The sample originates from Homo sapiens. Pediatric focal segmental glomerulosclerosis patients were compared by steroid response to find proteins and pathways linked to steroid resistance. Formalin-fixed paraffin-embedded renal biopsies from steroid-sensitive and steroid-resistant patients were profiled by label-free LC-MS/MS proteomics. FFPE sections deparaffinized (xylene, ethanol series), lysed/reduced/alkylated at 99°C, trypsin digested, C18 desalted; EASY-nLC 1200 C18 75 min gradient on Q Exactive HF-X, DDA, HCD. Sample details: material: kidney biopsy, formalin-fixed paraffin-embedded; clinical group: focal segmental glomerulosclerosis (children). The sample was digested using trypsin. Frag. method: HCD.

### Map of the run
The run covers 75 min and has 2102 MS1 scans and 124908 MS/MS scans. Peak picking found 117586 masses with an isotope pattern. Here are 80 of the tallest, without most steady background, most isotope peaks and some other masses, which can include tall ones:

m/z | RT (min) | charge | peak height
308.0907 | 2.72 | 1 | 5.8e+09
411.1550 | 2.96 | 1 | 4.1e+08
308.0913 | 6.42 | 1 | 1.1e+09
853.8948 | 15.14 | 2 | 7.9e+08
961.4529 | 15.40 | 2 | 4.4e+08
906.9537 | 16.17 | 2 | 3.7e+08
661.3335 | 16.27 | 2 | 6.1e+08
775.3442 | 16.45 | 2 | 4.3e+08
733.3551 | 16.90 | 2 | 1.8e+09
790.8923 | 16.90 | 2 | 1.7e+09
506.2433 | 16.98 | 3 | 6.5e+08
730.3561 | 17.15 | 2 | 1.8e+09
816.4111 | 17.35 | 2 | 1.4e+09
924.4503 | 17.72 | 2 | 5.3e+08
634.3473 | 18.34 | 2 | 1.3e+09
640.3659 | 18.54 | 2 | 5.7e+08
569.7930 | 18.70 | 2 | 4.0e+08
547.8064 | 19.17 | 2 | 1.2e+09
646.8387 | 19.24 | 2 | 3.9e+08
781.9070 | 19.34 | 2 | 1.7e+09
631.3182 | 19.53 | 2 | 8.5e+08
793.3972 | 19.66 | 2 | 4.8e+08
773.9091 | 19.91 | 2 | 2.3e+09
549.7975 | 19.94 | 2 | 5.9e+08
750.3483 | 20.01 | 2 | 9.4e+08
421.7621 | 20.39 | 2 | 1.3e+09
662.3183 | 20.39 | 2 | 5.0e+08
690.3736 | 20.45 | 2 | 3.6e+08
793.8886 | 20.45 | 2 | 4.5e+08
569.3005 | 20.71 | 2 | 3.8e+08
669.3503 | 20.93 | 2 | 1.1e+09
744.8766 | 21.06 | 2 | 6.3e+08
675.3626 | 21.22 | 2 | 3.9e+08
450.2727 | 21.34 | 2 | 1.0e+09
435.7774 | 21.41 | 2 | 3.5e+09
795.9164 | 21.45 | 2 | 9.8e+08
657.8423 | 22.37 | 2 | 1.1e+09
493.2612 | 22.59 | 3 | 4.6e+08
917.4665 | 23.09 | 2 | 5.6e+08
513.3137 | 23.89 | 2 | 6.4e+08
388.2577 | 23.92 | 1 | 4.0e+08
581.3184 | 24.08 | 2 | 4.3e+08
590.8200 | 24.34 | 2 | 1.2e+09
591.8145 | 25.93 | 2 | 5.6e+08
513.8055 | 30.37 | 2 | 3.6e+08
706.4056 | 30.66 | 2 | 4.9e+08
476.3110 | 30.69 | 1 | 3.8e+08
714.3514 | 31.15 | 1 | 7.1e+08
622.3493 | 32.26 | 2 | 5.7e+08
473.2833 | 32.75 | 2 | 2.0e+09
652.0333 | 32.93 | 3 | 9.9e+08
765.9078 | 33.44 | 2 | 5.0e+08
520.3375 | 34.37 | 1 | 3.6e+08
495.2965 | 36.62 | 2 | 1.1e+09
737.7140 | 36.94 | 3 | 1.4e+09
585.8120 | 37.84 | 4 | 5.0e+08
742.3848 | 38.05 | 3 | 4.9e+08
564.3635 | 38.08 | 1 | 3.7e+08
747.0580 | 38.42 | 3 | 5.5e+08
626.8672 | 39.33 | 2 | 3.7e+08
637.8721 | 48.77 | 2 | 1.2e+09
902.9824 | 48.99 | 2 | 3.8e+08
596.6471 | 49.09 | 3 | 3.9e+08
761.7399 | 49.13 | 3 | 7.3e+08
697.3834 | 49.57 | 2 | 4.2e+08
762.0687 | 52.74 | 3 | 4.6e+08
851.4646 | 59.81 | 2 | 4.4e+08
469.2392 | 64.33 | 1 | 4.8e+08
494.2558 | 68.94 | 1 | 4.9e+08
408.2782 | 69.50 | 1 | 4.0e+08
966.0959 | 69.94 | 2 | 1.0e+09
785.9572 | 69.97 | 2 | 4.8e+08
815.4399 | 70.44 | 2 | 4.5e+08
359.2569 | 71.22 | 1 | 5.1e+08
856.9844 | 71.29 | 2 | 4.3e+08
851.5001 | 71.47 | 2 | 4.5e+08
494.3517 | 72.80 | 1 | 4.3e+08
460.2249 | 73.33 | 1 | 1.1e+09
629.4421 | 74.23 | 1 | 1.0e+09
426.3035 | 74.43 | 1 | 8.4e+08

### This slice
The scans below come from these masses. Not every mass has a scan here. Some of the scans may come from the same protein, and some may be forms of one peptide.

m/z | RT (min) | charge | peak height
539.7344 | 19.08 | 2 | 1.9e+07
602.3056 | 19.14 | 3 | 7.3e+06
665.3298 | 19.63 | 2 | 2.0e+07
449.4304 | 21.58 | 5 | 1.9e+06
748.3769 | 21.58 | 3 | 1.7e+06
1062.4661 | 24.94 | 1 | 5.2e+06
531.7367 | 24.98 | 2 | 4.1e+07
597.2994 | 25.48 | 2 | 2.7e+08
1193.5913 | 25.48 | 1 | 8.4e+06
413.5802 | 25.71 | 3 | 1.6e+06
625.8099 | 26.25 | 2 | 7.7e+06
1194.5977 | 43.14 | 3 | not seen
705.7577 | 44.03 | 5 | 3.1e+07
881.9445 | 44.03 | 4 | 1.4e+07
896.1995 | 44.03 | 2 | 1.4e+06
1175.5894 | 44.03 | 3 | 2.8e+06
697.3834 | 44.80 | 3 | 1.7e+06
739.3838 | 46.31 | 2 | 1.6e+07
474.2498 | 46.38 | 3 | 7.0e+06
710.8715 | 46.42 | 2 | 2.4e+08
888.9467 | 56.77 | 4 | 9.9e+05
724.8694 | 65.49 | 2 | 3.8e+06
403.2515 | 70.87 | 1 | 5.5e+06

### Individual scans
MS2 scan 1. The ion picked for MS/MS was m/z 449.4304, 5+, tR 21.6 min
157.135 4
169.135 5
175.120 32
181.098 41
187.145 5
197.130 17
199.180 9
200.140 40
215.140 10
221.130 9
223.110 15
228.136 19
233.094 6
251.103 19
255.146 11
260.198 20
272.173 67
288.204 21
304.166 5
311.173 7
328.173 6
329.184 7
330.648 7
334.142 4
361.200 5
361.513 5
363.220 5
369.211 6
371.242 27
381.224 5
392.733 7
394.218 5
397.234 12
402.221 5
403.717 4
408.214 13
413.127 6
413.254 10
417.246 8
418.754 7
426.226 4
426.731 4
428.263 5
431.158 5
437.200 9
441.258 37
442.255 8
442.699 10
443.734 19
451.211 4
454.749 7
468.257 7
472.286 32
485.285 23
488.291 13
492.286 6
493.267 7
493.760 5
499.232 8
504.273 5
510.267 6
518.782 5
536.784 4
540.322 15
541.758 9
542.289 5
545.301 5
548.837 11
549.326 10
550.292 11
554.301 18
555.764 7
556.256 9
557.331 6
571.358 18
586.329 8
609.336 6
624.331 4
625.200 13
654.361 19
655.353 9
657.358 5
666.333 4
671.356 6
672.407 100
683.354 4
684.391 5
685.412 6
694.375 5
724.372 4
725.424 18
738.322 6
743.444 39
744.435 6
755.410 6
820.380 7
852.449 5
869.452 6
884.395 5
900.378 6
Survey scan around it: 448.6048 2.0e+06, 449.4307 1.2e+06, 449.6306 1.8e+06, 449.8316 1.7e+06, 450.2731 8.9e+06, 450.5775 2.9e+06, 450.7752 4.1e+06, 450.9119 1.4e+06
Annotated peaks: 260.198 -> y2 +IK, 472.286 -> y4 +PD, 609.336 -> y5 +H, 724.372 -> y6 +D, 884.395 -> y7 +C(+57.02), 442.699 -> y7 2+, 499.232 -> y8 2+ +I, 549.326 -> b5, 408.214 -> b7 2+ +HE, 443.734 -> b8 2+ +A, 493.267 -> b9 2+ +V, 329.184 -> b9 3+, 550.292 -> b10 2+ +N, 671.356 -> b12-H2O 2+, 199.180 -> a2
What it could be:
  IIHGQHEAVNFIC(+57.02)DHPDIK, good
Protein: Methylmalonate-semialdehyde/malonate-semialdehyde dehydrogenase [acylating], mitochondrial (ALDH6A1, Q02252)

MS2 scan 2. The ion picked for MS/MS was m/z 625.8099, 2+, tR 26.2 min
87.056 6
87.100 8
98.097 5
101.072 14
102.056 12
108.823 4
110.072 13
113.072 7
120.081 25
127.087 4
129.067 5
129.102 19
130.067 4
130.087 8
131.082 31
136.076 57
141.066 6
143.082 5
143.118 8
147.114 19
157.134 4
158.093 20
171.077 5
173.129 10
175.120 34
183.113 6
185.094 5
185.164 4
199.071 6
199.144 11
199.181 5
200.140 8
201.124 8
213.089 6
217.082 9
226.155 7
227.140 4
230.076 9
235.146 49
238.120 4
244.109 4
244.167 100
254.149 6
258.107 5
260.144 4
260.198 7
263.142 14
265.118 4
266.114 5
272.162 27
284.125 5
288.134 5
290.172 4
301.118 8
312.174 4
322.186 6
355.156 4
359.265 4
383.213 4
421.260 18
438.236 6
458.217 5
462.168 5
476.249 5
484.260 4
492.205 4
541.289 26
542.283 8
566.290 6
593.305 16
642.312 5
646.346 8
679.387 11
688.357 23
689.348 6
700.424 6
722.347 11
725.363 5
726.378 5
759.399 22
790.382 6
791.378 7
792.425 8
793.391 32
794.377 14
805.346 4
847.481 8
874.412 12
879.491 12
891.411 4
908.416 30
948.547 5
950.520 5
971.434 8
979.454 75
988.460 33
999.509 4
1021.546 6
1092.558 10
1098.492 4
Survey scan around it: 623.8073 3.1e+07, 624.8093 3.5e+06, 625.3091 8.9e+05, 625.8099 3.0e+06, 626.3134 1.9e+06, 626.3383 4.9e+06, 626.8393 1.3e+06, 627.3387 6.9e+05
Annotated peaks: 175.120 -> y1 +R, 322.186 -> y2 +F, 421.260 -> y3 +V, 593.305 -> y5 +GD, 722.347 -> y6 +E, 793.391 -> y7 +A, 908.416 -> y8 +D, 979.454 -> y9 +A, 272.162 -> b2 +(+57.02)-TL, 458.217 -> b4 +AD, 158.093 -> y1-NH3, 254.149 -> b2-H2O, 131.082 -> a1, 244.167 -> a2, 258.107 -> internal ADA, 102.056 -> imm. E, 120.081 -> imm. F
What it could be:
  (+57.02)-TLADAEGDVFR, tentative
Protein: Methylmalonate-semialdehyde/malonate-semialdehyde dehydrogenase [acylating], mitochondrial (ALDH6A1, Q02252), if the peptide is right

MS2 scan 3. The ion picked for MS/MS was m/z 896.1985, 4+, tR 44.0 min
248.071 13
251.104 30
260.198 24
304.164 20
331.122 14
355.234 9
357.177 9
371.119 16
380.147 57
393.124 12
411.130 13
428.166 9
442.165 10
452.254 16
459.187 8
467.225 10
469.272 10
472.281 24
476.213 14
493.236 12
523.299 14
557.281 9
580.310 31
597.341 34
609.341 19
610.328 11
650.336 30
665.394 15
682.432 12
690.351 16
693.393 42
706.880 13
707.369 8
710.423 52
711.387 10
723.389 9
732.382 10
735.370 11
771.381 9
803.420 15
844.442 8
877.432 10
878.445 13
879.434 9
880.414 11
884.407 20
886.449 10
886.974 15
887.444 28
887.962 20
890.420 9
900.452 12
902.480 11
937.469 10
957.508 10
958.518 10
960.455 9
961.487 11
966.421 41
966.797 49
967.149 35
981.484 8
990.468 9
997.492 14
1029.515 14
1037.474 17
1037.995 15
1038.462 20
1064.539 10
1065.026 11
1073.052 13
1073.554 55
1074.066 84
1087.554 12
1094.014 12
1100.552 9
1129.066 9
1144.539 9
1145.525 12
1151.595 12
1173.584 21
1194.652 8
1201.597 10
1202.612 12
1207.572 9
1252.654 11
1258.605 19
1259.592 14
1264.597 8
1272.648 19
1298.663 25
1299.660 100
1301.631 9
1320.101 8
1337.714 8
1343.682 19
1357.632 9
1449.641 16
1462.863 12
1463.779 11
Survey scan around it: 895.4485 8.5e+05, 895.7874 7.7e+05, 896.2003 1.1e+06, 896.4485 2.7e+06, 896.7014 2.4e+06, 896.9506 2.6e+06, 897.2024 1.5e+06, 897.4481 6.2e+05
Annotated peaks: 260.198 -> y2 +IK, 472.281 -> y4 +PD, 609.341 -> y5 +H, 884.407 -> y7 +C(+57.02)D, 997.492 -> y8 +I, 1144.539 -> y9 +F, 1258.605 -> y10 +N, 1357.632 -> y11 +V, 1037.474 -> y17 2+, 1094.014 -> y18 2+ +I, 1207.572 -> y20 2+ +NI, 355.234 -> b3 +LLQ, 960.455 -> y16-NH3 2+, 452.254 -> b4-H2O, 879.434 -> b9-H2O, 880.414 -> b9-NH3, 1038.462 -> b11-NH3, 1264.597 -> b13-H2O
What it could be:
  LLQDSGAPDGTLNIIHGQH(+57.02)EAVNFIC(+57.02)DHPDIK, speculative
  LLQDSGAPDGTLNIIH(+57.02)GQHEAVNFIC(+57.02)DHPDIK, speculative
Positional isomers that this scan does not fully resolve.
Protein: Methylmalonate-semialdehyde/malonate-semialdehyde dehydrogenase [acylating], mitochondrial (ALDH6A1, Q02252), if the peptide is right

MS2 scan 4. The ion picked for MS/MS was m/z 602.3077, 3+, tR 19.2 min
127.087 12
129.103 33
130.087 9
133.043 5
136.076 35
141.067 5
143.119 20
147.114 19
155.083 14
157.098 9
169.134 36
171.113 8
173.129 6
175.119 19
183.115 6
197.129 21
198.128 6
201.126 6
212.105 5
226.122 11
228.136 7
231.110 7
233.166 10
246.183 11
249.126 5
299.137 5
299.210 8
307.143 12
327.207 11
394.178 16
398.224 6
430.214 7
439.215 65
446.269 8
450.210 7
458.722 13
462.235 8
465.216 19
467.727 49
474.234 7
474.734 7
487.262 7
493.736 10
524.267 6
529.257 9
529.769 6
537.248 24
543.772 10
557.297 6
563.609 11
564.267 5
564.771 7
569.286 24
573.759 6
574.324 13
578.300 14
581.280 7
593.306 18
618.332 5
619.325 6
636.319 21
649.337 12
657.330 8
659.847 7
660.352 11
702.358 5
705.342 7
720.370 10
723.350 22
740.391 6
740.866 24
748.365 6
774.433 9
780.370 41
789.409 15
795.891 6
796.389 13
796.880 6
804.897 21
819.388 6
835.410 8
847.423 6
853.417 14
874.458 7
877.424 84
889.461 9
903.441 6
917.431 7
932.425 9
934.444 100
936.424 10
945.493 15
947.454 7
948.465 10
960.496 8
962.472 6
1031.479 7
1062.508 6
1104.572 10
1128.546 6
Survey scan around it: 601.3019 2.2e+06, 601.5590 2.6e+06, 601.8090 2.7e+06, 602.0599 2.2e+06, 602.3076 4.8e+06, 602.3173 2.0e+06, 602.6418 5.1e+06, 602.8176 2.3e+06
Annotated peaks: 147.114 -> y1 +K, 307.143 -> y2 +C(+57.02), 394.178 -> y3 +S, 465.216 -> y4 +A, 578.300 -> y5 +I, 649.337 -> y6 +A, 720.370 -> y7 +A, 835.410 -> y8 +D, 705.342 -> y13 2+, 740.866 -> y14 2+ +A, 804.897 -> y15 2+ +Q, 853.417 -> y16 2+ +P, 569.286 -> y16 3+, 197.129 -> b2 +VP, 129.103 -> y1-H2O, 130.087 -> y1-NH3, 702.358 -> y7-H2O, 795.891 -> y15-H2O 2+, 796.389 -> y15-NH3 2+, 169.134 -> a2, 133.043 -> imm. C(cam)
What it could be:
  VPQATK(+14.02)AEMDAAIASC(+57.02)K, tentative
  VPQATKAE(+14.02)MDAAIASC(+57.02)K, speculative
Positional isomers that this scan does not fully resolve.
Protein: Methylmalonate-semialdehyde/malonate-semialdehyde dehydrogenase [acylating], mitochondrial (ALDH6A1, Q02252), if the peptide is right

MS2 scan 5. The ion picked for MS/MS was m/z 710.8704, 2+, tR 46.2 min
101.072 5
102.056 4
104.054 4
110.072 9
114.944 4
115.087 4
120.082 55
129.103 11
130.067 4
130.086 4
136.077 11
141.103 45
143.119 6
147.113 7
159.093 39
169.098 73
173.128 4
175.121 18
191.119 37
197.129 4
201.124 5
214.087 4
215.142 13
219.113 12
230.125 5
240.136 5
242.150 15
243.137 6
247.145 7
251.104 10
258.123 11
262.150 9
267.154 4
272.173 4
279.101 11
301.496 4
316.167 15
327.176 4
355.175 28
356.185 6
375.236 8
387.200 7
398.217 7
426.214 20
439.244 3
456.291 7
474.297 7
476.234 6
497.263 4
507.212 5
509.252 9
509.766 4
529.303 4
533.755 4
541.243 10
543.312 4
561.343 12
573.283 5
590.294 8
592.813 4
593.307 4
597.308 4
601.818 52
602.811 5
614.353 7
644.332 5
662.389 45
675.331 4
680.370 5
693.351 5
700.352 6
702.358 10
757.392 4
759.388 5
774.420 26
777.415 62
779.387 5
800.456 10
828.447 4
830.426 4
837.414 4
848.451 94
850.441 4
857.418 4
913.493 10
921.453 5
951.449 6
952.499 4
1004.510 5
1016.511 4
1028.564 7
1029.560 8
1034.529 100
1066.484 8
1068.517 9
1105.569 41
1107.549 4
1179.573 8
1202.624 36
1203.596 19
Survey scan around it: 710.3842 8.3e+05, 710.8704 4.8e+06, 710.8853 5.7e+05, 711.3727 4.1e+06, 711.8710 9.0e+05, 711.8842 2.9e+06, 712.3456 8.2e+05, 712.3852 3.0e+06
Annotated peaks: 175.121 -> y1 +R, 262.150 -> y2 +S, 375.236 -> y3 +L, 474.297 -> y4 +V, 561.343 -> y5 +S, 662.389 -> y6 +T, 777.415 -> y7 +D, 848.451 -> y8 +A, 1034.529 -> y9 +W, 1105.569 -> y10 +A, 1202.624 -> y11 +P, 601.818 -> y11 2+, 219.113 -> b2 +AF, 316.167 -> b3 +P, 387.200 -> b4 +A, 573.283 -> b5 +W, 456.291 -> y4-H2O, 759.388 -> y7-H2O, 830.426 -> y8-H2O, 1016.511 -> y9-H2O, 509.252 -> y9-NH3 2+, 592.813 -> y11-H2O 2+, 593.307 -> y11-NH3 2+, 191.119 -> a2, 702.358 -> precursor-NH3 2+, 141.103 -> internal PA-CO, 169.098 -> internal PA, 173.128 -> internal LS-CO, 201.124 -> internal LS, 258.123 -> internal AW, 355.175 -> internal PAW, 426.214 -> internal PAWA, 541.243 -> internal PAWAD, 120.082 -> imm. F, 159.093 -> imm. W
What it could be:
  AFPAWADTSVLSR, firm
Protein: Methylmalonate-semialdehyde/malonate-semialdehyde dehydrogenase [acylating], mitochondrial (ALDH6A1, Q02252)

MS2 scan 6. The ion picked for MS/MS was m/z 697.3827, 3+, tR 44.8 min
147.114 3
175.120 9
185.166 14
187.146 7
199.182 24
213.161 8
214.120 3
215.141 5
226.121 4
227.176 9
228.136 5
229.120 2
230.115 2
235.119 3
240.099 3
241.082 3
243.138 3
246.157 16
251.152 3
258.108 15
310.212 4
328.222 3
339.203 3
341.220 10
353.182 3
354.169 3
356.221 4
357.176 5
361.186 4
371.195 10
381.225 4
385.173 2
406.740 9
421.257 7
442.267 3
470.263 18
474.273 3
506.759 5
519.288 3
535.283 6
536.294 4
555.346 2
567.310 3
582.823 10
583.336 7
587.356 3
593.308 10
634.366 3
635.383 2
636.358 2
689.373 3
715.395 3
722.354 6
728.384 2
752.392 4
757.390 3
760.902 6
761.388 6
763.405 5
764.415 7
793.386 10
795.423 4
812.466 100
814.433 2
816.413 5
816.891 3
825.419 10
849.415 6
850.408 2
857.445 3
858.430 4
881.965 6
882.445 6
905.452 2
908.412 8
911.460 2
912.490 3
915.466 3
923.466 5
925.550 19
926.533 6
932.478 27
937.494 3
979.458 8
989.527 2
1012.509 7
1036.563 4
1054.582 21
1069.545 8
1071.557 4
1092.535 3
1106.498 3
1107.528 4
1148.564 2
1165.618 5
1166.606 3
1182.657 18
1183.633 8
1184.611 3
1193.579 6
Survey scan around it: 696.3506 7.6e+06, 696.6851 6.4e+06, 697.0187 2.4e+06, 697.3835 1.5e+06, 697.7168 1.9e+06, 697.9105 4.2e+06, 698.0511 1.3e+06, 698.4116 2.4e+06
Annotated peaks: 175.120 -> y1 +R, 421.257 -> y3 +VF, 593.308 -> y5 +GD, 722.354 -> y6 +E, 793.386 -> y7 +A, 908.412 -> y8 +D, 979.458 -> y9 +A, 1092.535 -> y10 +L, 1193.579 -> y11 +T, 760.902 -> y14 2+ +QGK(+14.02), 825.419 -> y15 2+ +E, 881.965 -> y16 2+ +L, 932.478 -> y17 2+ +T, 227.176 -> b2 +LI, 328.222 -> b3 +T, 816.413 -> y15-H2O 2+, 816.891 -> y15-NH3 2+, 923.466 -> y17-H2O 2+, 310.212 -> b3-H2O, 583.336 -> b11-NH3 2+, 199.182 -> a2, 258.108 -> internal ADA, 353.182 -> internal LEQ-H2O, 371.195 -> internal LEQ
What it could be:
  LITLEQGK(+14.02)TLADAEGDVFR, fair
  LITLE(+14.02)QGKTLADAEGDVFR, speculative
Positional isomers that this scan does not fully resolve.
Protein: Methylmalonate-semialdehyde/malonate-semialdehyde dehydrogenase [acylating], mitochondrial (ALDH6A1, Q02252)

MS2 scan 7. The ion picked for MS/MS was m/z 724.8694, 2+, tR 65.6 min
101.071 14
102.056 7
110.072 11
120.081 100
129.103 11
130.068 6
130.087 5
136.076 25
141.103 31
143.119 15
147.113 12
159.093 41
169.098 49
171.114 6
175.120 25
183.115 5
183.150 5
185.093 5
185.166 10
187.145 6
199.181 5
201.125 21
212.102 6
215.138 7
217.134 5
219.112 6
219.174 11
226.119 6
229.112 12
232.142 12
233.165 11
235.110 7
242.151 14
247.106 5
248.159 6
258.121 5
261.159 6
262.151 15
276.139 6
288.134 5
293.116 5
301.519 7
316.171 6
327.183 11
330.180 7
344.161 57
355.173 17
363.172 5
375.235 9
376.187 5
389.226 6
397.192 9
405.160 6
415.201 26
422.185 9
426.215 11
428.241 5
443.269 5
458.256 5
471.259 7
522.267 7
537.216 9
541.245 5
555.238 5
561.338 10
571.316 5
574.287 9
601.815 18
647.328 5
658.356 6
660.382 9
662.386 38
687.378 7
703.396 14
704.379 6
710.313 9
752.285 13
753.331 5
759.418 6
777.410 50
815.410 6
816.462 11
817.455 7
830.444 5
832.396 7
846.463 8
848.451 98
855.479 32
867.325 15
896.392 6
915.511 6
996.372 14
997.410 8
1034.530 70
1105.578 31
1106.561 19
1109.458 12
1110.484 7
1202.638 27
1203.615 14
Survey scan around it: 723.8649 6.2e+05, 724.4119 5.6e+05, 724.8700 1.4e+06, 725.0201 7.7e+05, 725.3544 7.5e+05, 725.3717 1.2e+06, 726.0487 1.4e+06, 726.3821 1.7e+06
Relative to scan 5, the neutral mass is about 28.00 Da heavier. The peaks in common include scan 5's y5, y6, y7, y8, y9, y10, y11 and y11 2+. Moved by the same mass: scan 5's b2 to 247.106, b3 to 344.161, b4 to 415.201.
Annotated peaks: 175.120 -> y1 +R, 262.151 -> y2 +S, 375.235 -> y3 +L, 561.338 -> y5 +SV, 662.386 -> y6 +T, 777.410 -> y7 +D, 848.451 -> y8 +A, 1034.530 -> y9 +W, 1105.578 -> y10 +A, 1202.638 -> y11 +P, 601.815 -> y11 2+, 247.106 -> b2 +(+27.99)-AF, 344.161 -> b3 +P, 415.201 -> b4 +A, 830.444 -> y8-H2O, 397.192 -> b4-H2O, 219.112 -> a2, 316.171 -> a3, 141.103 -> internal PA-CO, 169.098 -> internal PA, 183.115 -> internal LS-H2O, 201.125 -> internal LS, 426.215 -> internal PAWA, 541.245 -> internal PAWAD, 120.081 -> imm. F, 159.093 -> imm. W
What it could be:
  (+27.99)-AFPAWADTSVLSR, good
Protein: Methylmalonate-semialdehyde/malonate-semialdehyde dehydrogenase [acylating], mitochondrial (ALDH6A1, Q02252)

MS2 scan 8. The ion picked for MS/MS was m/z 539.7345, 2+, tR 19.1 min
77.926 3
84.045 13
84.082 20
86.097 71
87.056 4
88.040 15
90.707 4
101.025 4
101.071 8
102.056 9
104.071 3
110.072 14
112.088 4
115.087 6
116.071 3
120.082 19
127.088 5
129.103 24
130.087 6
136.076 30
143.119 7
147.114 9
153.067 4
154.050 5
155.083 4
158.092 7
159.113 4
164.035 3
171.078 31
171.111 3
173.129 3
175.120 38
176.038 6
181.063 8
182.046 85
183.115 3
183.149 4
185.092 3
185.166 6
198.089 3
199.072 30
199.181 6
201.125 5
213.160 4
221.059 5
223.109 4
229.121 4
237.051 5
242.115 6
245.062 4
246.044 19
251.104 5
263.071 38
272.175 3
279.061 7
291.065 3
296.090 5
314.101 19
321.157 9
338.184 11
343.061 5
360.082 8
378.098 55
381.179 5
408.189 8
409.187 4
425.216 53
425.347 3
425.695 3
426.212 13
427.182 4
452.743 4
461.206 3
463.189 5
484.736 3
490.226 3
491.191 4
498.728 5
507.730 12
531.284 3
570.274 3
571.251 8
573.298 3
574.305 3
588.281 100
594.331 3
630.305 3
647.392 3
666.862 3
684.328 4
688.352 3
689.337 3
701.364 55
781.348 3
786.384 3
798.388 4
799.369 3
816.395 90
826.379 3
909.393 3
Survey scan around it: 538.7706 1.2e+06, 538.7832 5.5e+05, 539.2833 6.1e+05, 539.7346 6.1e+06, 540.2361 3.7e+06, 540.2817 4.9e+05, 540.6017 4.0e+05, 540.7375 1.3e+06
Annotated peaks: 175.120 -> y1 +R, 338.184 -> y2 +Y, 425.216 -> y3 +S, 588.281 -> y4 +Y, 701.364 -> y5 +L, 816.395 -> y6 +D, 263.071 -> b2 +DM(+15.99), 378.098 -> b3 +D, 158.092 -> y1-NH3, 321.157 -> y2-NH3, 408.189 -> y3-NH3, 570.274 -> y4-H2O, 571.251 -> y4-NH3, 798.388 -> y6-H2O, 799.369 -> y6-NH3, 199.072 -> b2-CH4SO, 245.062 -> b2-H2O, 314.101 -> b3-CH4SO, 427.182 -> b4-CH4SO, 88.040 -> a1, 507.730 -> precursor-CH4SO 2+, 201.125 -> internal DL-CO, 223.109 -> internal YS-CO, 229.121 -> internal DL, 251.104 -> internal YS, 86.097 -> imm. L/I, 112.088 -> imm. R-NH3, 136.076 -> imm. Y
What it could be:
  DM(+15.99)DLYSYR, firm
Protein: Methylmalonate-semialdehyde/malonate-semialdehyde dehydrogenase [acylating], mitochondrial (ALDH6A1, Q02252)

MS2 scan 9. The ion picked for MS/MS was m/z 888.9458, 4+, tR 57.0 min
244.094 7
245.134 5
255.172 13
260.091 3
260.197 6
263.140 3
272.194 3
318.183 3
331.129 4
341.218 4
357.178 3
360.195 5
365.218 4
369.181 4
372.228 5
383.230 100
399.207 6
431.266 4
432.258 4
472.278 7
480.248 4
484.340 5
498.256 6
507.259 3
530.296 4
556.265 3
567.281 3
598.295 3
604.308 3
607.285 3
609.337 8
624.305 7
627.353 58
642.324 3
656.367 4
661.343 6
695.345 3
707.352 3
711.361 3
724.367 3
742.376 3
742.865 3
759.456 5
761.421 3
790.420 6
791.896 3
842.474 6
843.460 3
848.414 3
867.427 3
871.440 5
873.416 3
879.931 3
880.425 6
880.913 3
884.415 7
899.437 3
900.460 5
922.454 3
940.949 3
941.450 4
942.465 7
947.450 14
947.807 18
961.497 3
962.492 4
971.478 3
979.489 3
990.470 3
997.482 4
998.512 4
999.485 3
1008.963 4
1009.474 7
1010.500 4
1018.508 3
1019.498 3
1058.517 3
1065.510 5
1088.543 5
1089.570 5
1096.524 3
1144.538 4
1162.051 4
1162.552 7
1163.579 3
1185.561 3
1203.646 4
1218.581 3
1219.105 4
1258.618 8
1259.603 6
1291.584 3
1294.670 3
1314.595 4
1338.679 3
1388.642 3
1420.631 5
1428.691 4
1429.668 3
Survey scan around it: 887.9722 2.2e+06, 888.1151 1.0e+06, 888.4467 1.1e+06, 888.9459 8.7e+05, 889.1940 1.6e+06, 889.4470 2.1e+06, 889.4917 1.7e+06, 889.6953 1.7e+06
Annotated peaks: 260.197 -> y2 +IK, 472.278 -> y4 +PD, 609.337 -> y5 +H, 724.367 -> y6 +D, 997.482 -> y8 +IC(+57.02), 1144.538 -> y9 +F, 1428.691 -> y12 +AVN, 1008.963 -> y17 2+, 1065.510 -> y18 2+ +I, 947.450 -> y25 3+, 255.172 -> b2 +(+27.99)-LL, 383.230 -> b3 +Q, 498.256 -> b4 +D, 998.512 -> b19 2+, 365.218 -> b3-H2O, 480.248 -> b4-H2O, 567.281 -> b5-H2O, 624.305 -> b6-H2O, 695.345 -> b7-H2O, 884.415 -> precursor-H2O 4+, 341.218 -> internal LNI, 357.178 -> internal LQD
What it could be:
  (+27.99)-LLQDSGAPDGTLNIIHGQHEAVNFIC(+57.02)DHPDIK, speculative
Protein: Methylmalonate-semialdehyde/malonate-semialdehyde dehydrogenase [acylating], mitochondrial (ALDH6A1, Q02252), if the peptide is right

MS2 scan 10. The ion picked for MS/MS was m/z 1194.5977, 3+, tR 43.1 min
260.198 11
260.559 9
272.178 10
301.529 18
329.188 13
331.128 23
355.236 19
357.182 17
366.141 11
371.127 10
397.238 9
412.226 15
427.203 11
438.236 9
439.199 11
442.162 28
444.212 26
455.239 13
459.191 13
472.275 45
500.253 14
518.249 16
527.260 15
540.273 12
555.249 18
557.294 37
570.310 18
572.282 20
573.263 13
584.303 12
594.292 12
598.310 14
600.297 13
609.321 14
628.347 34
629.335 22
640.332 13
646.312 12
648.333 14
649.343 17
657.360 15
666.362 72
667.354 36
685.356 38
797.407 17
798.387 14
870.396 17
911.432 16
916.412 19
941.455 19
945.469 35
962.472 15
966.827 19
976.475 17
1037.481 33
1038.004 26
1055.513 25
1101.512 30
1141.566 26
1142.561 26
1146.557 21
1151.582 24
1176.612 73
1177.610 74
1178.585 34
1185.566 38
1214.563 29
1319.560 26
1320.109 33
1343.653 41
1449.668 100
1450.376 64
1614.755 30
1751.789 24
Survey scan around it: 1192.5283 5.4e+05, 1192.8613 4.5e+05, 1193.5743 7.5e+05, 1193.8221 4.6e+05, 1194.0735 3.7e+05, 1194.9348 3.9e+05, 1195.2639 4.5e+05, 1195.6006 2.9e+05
Annotated peaks: 260.198 -> y2 +IK, 472.275 -> y4 +PD, 666.362 -> y5 +H(+57.02), 1614.755 -> y13, 1751.789 -> y14 +H, 1037.481 -> y17 2+ +HGQ, 355.236 -> b3 +LLQ, 557.294 -> b5 +DS, 685.356 -> b7 +GA, 1055.513 -> b11, 648.333 -> y5-H2O, 649.343 -> y5-NH3, 1141.566 -> y19-H2O 2+, 540.273 -> b5-NH3, 667.354 -> b7-H2O, 1449.668 -> b27-H2O 2+, 657.360 -> a7, 331.128 -> internal QDS, 444.212 -> internal LQDS
What it could be:
  LLQDSGAPDGTLNIIHGQHEAVNFIC(+57.02)DH(+57.02)PDIK, tentative
Protein: Methylmalonate-semialdehyde/malonate-semialdehyde dehydrogenase [acylating], mitochondrial (ALDH6A1, Q02252), if the peptide is right

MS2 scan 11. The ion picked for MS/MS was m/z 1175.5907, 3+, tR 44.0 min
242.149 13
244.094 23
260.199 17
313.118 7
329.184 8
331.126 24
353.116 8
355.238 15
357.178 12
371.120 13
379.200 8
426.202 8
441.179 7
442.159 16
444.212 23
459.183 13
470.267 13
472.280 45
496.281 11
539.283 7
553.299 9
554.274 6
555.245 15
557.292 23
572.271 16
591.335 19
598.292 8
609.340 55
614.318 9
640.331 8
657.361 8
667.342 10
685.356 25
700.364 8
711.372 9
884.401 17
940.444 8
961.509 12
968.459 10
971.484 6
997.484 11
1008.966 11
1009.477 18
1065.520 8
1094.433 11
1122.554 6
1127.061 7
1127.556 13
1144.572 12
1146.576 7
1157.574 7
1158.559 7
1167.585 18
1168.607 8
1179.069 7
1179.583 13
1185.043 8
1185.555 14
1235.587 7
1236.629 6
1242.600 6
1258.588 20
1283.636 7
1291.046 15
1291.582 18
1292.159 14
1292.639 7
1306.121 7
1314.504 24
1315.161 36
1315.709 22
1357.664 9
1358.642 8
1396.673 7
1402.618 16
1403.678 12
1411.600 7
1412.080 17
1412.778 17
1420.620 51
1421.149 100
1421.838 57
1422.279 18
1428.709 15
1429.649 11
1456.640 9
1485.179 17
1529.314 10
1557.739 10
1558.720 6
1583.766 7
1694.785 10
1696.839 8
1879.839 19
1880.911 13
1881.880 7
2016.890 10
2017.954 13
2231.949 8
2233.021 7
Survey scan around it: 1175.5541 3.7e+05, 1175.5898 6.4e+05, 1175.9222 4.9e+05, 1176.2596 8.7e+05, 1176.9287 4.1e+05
Relative to scan 1, the neutral mass is about 1281.63 Da heavier. Recurring here: that scan's y2, y4, y5 and y7.
Annotated peaks: 260.199 -> y2 +IK, 472.280 -> y4 +PD, 609.340 -> y5 +H, 884.401 -> y7 +C(+57.02)D, 997.484 -> y8 +I, 1144.572 -> y9 +F, 1258.588 -> y10 +N, 1357.664 -> y11 +V, 1428.709 -> y12 +A, 1557.739 -> y13 +E, 1694.785 -> y14 +H, 1879.839 -> y16 +GQ, 940.444 -> y16 2+, 1008.966 -> y17 2+ +H, 1065.520 -> y18 2+ +I, 1179.069 -> y20 2+ +NI, 355.238 -> b3 +LLQ, 470.267 -> b4 +D, 557.292 -> b5 +S, 614.318 -> b6 +G, 685.356 -> b7 +A, 1168.607 -> b12, 591.335 -> y5-H2O, 1306.121 -> y23-NH3 2+, 539.283 -> b5-H2O, 667.342 -> b7-H2O, 657.361 -> a7, 313.118 -> internal QDS-H2O, 329.184 -> internal TLN, 331.126 -> internal QDS, 357.178 -> internal LQD, 444.212 -> internal LQDS
What it could be:
  LLQDSGAPDGTLNIIHGQHEAVNFIC(+57.02)DHPDIK, firm
Protein: Methylmalonate-semialdehyde/malonate-semialdehyde dehydrogenase [acylating], mitochondrial (ALDH6A1, Q02252)

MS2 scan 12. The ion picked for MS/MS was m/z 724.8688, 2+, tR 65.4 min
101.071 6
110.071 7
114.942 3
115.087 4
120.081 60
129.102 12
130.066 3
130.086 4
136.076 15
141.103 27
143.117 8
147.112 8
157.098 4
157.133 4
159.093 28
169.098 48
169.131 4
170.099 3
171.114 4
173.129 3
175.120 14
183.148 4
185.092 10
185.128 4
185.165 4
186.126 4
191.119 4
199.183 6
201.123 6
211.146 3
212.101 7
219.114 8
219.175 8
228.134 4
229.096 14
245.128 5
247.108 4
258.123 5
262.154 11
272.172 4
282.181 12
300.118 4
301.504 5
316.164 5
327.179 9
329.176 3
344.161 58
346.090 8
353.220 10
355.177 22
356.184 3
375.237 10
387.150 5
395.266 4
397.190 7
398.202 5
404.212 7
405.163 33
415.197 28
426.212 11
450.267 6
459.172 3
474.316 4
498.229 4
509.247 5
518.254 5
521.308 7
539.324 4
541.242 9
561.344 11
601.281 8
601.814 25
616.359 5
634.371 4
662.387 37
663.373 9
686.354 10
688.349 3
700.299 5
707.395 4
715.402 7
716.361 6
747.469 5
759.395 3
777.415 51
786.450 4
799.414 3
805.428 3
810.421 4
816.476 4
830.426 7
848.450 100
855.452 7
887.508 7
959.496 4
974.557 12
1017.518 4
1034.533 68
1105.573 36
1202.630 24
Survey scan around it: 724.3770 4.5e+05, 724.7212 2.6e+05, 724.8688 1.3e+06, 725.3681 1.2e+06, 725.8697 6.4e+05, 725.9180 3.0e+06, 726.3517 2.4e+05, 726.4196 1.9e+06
Same precursor as scan 7 and at about the same time. The peaks in common include that scan's y5, y6, y7, y8, y9, y10, y11 and y11 2+.
Annotated peaks: 175.120 -> y1 +R, 262.154 -> y2 +S, 375.237 -> y3 +L, 561.344 -> y5 +SV, 662.387 -> y6 +T, 777.415 -> y7 +D, 848.450 -> y8 +A, 1034.533 -> y9 +W, 1105.573 -> y10 +A, 1202.630 -> y11 +P, 601.814 -> y11 2+, 247.108 -> b2 +(+27.99)-AF, 344.161 -> b3 +P, 415.197 -> b4 +A, 601.281 -> b5 +W, 245.128 -> y2-NH3, 759.395 -> y7-H2O, 229.096 -> b2-H2O, 397.190 -> b4-H2O, 219.114 -> a2, 316.164 -> a3, 716.361 -> precursor-NH3 2+, 141.103 -> internal PA-CO, 169.098 -> internal PA, 173.129 -> internal LS-CO, 201.123 -> internal LS, 258.123 -> internal AW, 355.177 -> internal PAW, 541.242 -> internal PAWAD, 120.081 -> imm. F, 159.093 -> imm. W, 170.099 -> internal PA iso1
What it could be:
  (+27.99)-AFPAWADTSVLSR, good
Protein: Methylmalonate-semialdehyde/malonate-semialdehyde dehydrogenase [acylating], mitochondrial (ALDH6A1, Q02252)

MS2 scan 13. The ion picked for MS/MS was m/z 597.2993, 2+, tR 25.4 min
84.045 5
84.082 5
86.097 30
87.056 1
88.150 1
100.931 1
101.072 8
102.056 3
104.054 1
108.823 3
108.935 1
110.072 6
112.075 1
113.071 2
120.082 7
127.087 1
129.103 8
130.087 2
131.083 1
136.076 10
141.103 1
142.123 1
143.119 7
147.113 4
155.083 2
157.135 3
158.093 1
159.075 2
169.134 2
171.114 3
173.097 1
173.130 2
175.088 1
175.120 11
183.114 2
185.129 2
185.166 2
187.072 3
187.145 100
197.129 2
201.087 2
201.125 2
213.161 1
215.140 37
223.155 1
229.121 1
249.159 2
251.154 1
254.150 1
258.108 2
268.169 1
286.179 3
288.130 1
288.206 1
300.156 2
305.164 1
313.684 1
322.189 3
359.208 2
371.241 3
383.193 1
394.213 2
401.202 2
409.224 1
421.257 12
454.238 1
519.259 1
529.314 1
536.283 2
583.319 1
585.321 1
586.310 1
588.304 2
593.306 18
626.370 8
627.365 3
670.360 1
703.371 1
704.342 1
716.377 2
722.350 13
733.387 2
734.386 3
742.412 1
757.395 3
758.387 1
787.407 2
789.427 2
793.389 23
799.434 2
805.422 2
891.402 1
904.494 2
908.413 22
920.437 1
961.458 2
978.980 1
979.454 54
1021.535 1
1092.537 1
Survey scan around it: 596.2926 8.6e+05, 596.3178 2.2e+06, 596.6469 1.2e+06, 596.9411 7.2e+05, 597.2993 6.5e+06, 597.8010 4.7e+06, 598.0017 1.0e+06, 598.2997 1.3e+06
Annotated peaks: 175.120 -> y1 +R, 322.189 -> y2 +F, 421.257 -> y3 +V, 536.283 -> y4 +D, 593.306 -> y5 +G, 722.350 -> y6 +E, 793.389 -> y7 +A, 908.413 -> y8 +D, 979.454 -> y9 +A, 1092.537 -> y10 +L, 215.140 -> b2 +TL, 286.179 -> b3 +A, 401.202 -> b4 +D, 158.093 -> y1-NH3, 305.164 -> y2-NH3, 519.259 -> y4-NH3, 704.342 -> y6-H2O, 197.129 -> b2-H2O, 268.169 -> b3-H2O, 383.193 -> b4-H2O, 187.145 -> a2, 157.135 -> internal LA-CO, 185.129 -> internal LA, 187.072 -> internal AD, 201.087 -> internal AE, 258.108 -> internal ADA, 300.156 -> internal LAD, 84.045 -> imm. E-H2O, 86.097 -> imm. L/I, 102.056 -> imm. E, 120.082 -> imm. F
What it could be:
  TLADAEGDVFR, firm
Protein: Methylmalonate-semialdehyde/malonate-semialdehyde dehydrogenase [acylating], mitochondrial (ALDH6A1, Q02252)

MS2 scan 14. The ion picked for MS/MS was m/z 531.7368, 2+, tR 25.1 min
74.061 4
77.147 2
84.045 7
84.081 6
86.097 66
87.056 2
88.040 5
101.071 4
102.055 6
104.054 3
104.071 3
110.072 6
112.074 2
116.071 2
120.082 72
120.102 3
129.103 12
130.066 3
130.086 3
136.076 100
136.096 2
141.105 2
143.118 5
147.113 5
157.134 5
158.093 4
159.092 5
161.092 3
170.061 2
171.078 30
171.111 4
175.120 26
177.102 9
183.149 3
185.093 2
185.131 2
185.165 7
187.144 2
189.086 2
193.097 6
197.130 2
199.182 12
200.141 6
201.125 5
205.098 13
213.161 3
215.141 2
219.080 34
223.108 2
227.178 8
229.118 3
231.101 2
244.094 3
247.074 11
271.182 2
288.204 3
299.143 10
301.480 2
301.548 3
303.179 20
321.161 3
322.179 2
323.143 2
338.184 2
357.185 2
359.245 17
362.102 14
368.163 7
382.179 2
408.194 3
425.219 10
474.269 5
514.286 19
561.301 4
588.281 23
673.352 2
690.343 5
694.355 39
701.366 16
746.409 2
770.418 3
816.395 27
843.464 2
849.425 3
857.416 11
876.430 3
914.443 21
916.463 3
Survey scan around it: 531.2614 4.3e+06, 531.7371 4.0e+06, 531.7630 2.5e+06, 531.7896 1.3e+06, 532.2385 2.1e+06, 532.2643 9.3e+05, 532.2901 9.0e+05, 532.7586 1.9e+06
Relative to scan 8, the neutral mass is about 16.00 Da lighter. The peaks in common include scan 8's y1, y2, y3, y4, y5 and y6. Moved by the same mass: scan 8's b2 to 247.074, b3 to 362.102.
Annotated peaks: 175.120 -> y1 +R, 338.184 -> y2 +Y, 425.219 -> y3 +S, 588.281 -> y4 +Y, 701.366 -> y5 +L, 816.395 -> y6 +D, 247.074 -> b2 +DM, 362.102 -> b3 +D, 158.093 -> y1-NH3, 321.161 -> y2-NH3, 408.194 -> y3-NH3, 88.040 -> a1, 219.080 -> a2, 201.125 -> internal DL-CO, 229.118 -> internal DL, 86.097 -> imm. L/I, 104.054 -> imm. M, 136.076 -> imm. Y
What it could be:
  DMDLYSYR, firm
Protein: Methylmalonate-semialdehyde/malonate-semialdehyde dehydrogenase [acylating], mitochondrial (ALDH6A1, Q02252)

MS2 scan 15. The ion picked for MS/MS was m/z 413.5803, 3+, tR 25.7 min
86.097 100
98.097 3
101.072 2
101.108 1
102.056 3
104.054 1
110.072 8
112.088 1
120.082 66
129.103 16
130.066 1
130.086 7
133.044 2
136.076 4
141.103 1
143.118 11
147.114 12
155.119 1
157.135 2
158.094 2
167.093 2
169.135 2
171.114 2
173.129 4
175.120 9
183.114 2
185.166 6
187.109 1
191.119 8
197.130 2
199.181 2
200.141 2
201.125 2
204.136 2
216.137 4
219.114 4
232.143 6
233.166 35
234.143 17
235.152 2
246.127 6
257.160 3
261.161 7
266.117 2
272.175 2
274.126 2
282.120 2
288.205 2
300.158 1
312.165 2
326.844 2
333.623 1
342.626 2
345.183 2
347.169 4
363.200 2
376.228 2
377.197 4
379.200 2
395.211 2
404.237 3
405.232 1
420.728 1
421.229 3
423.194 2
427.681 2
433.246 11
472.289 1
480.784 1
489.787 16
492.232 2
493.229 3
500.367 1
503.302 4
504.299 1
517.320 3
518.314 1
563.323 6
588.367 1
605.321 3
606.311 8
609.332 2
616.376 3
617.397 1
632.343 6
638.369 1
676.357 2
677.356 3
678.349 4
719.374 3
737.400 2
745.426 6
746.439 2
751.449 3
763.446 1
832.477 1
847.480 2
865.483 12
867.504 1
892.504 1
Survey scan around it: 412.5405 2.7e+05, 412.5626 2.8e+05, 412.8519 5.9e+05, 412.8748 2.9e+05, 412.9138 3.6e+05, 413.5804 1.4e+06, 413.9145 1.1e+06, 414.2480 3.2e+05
Annotated peaks: 147.114 -> y1 +K, 234.143 -> y2 +S, 609.332 -> y5 +FVE, 751.449 -> y6 +K(+14.02), 376.228 -> y6 2+, 865.483 -> y8 +GG, 433.246 -> y8 2+, 489.787 -> y9 2+ +I, 563.323 -> y10 2+ +F, 261.161 -> b2 +LF, 503.302 -> b9 2+, 129.103 -> y1-H2O, 130.086 -> y1-NH3, 216.137 -> y2-H2O, 345.183 -> y3-H2O, 847.480 -> y8-H2O, 480.784 -> y9-H2O 2+, 233.166 -> a2, 143.118 -> internal IG-CO, 171.114 -> internal IG, 200.141 -> internal GK(+14.02), 257.160 -> internal GGK(+14.02), 86.097 -> imm. L/I, 101.108 -> imm. K, 102.056 -> imm. E, 120.082 -> imm. F
What it could be:
  LFIGGK(+14.02)FVESK, fair
  LFIGGKFVE(+14.02)SK, speculative
Positional isomers that this scan does not fully resolve.
Protein: Methylmalonate-semialdehyde/malonate-semialdehyde dehydrogenase [acylating], mitochondrial (ALDH6A1, Q02252)

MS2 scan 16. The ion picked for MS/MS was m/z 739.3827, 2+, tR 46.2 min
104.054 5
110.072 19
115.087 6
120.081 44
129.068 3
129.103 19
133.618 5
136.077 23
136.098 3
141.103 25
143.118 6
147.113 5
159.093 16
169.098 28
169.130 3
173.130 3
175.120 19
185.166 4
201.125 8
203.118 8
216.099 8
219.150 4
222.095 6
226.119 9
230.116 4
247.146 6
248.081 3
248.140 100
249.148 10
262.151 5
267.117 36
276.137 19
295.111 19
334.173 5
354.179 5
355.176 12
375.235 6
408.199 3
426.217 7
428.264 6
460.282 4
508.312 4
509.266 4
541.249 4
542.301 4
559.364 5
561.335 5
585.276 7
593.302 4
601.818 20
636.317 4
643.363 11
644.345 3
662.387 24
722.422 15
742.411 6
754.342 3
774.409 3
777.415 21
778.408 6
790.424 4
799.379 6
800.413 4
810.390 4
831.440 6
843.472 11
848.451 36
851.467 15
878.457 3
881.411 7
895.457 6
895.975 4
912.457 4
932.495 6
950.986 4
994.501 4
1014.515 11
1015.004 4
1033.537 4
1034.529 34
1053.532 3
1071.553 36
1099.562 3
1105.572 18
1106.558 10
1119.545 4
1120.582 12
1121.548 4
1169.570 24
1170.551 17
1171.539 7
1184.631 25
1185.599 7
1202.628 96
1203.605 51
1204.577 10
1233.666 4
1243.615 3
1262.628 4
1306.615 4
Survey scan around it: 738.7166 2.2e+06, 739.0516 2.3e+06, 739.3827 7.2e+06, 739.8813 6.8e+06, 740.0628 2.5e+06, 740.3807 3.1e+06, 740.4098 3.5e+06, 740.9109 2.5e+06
Compared with scan 5, the neutral mass is about 57.02 Da heavier. Recurring here: that scan's y5, y6, y7, y8, y9, y10, y11 and y11 2+. Moved by the same mass: that scan's b2 to 276.137.
Annotated peaks: 175.120 -> y1 +R, 262.151 -> y2 +S, 375.235 -> y3 +L, 561.335 -> y5 +SV, 662.387 -> y6 +T, 777.415 -> y7 +D, 848.451 -> y8 +A, 1034.529 -> y9 +W, 1105.572 -> y10 +A, 1202.628 -> y11 +P, 601.818 -> y11 2+, 129.068 -> b1 +(+57.02)-A, 276.137 -> b2 +F, 831.440 -> y8-NH3, 509.266 -> y9-NH3 2+, 1184.631 -> y11-H2O, 1185.599 -> y11-NH3, 593.302 -> y11-NH3 2+, 355.176 -> b3-H2O, 426.217 -> b4-H2O, 248.140 -> a2, 141.103 -> internal PA-CO, 169.098 -> internal PA, 173.130 -> internal LS-CO, 201.125 -> internal LS, 120.081 -> imm. F, 159.093 -> imm. W
What it could be:
  (+57.02)-AFPAWADTSVLSR, fair
Protein: Methylmalonate-semialdehyde/malonate-semialdehyde dehydrogenase [acylating], mitochondrial (ALDH6A1, Q02252), if the peptide is right

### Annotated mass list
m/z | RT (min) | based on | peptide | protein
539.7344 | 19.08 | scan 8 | DM(+15.99)DLYSYR | ALDH6A1
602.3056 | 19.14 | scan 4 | VPQATK(+14.02)AEMDAAIASC(+57.02)K (uncertain) | ALDH6A1, if the peptide is right
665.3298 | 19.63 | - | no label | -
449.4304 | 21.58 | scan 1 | IIHGQHEAVNFIC(+57.02)DHPDIK | ALDH6A1
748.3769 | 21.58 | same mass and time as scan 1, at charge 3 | IIHGQHEAVNFIC(+57.02)DHPDIK | ALDH6A1
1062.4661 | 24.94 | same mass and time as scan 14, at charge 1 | DMDLYSYR | ALDH6A1
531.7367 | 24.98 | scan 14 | DMDLYSYR | ALDH6A1
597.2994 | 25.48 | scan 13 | TLADAEGDVFR | ALDH6A1
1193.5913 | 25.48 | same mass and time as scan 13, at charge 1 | TLADAEGDVFR | ALDH6A1
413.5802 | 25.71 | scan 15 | LFIGGK(+14.02)FVESK (site uncertain) | ALDH6A1
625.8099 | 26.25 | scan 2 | (+57.02)-TLADAEGDVFR (uncertain) | ALDH6A1, if the peptide is right
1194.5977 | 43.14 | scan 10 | LLQDSGAPDGTLNIIHGQHEAVNFIC(+57.02)DH(+57.02)PDIK (only a guess) | ALDH6A1, if the peptide is right
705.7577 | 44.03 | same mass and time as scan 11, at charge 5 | LLQDSGAPDGTLNIIHGQHEAVNFIC(+57.02)DHPDIK | ALDH6A1
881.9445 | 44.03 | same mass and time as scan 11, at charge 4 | LLQDSGAPDGTLNIIHGQHEAVNFIC(+57.02)DHPDIK | ALDH6A1
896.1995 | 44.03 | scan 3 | LLQDSGAPDGTLNIIHGQH(+57.02)EAVNFIC(+57.02)DHPDIK (only a guess) | ALDH6A1, if the peptide is right
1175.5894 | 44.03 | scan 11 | LLQDSGAPDGTLNIIHGQHEAVNFIC(+57.02)DHPDIK | ALDH6A1
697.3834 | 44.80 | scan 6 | LITLEQGK(+14.02)TLADAEGDVFR (site uncertain) | ALDH6A1
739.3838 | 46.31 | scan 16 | (+57.02)-AFPAWADTSVLSR (uncertain) | ALDH6A1, if the peptide is right
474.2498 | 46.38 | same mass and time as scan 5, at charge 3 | AFPAWADTSVLSR | ALDH6A1
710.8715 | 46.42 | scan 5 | AFPAWADTSVLSR | ALDH6A1
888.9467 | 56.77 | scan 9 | (+27.99)-LLQDSGAPDGTLNIIHGQHEAVNFIC(+57.02)DHPDIK (only a guess) | ALDH6A1, if the peptide is right
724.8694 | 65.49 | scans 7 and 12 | (+27.99)-AFPAWADTSVLSR | ALDH6A1
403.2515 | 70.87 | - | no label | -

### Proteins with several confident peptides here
- Scans 1, 5, 6, 7, 8, 11, 12, 13, 14 and 15: 7 peptides of Methylmalonate-semialdehyde/malonate-semialdehyde dehydrogenase [acylating], mitochondrial (ALDH6A1, Q02252). These scans cover residues 42-52, 89-101, 122-140, 166-173 and 224-255 of its 535 residues. Scans 2, 3, 4, 9, 10 and 16 may belong here too.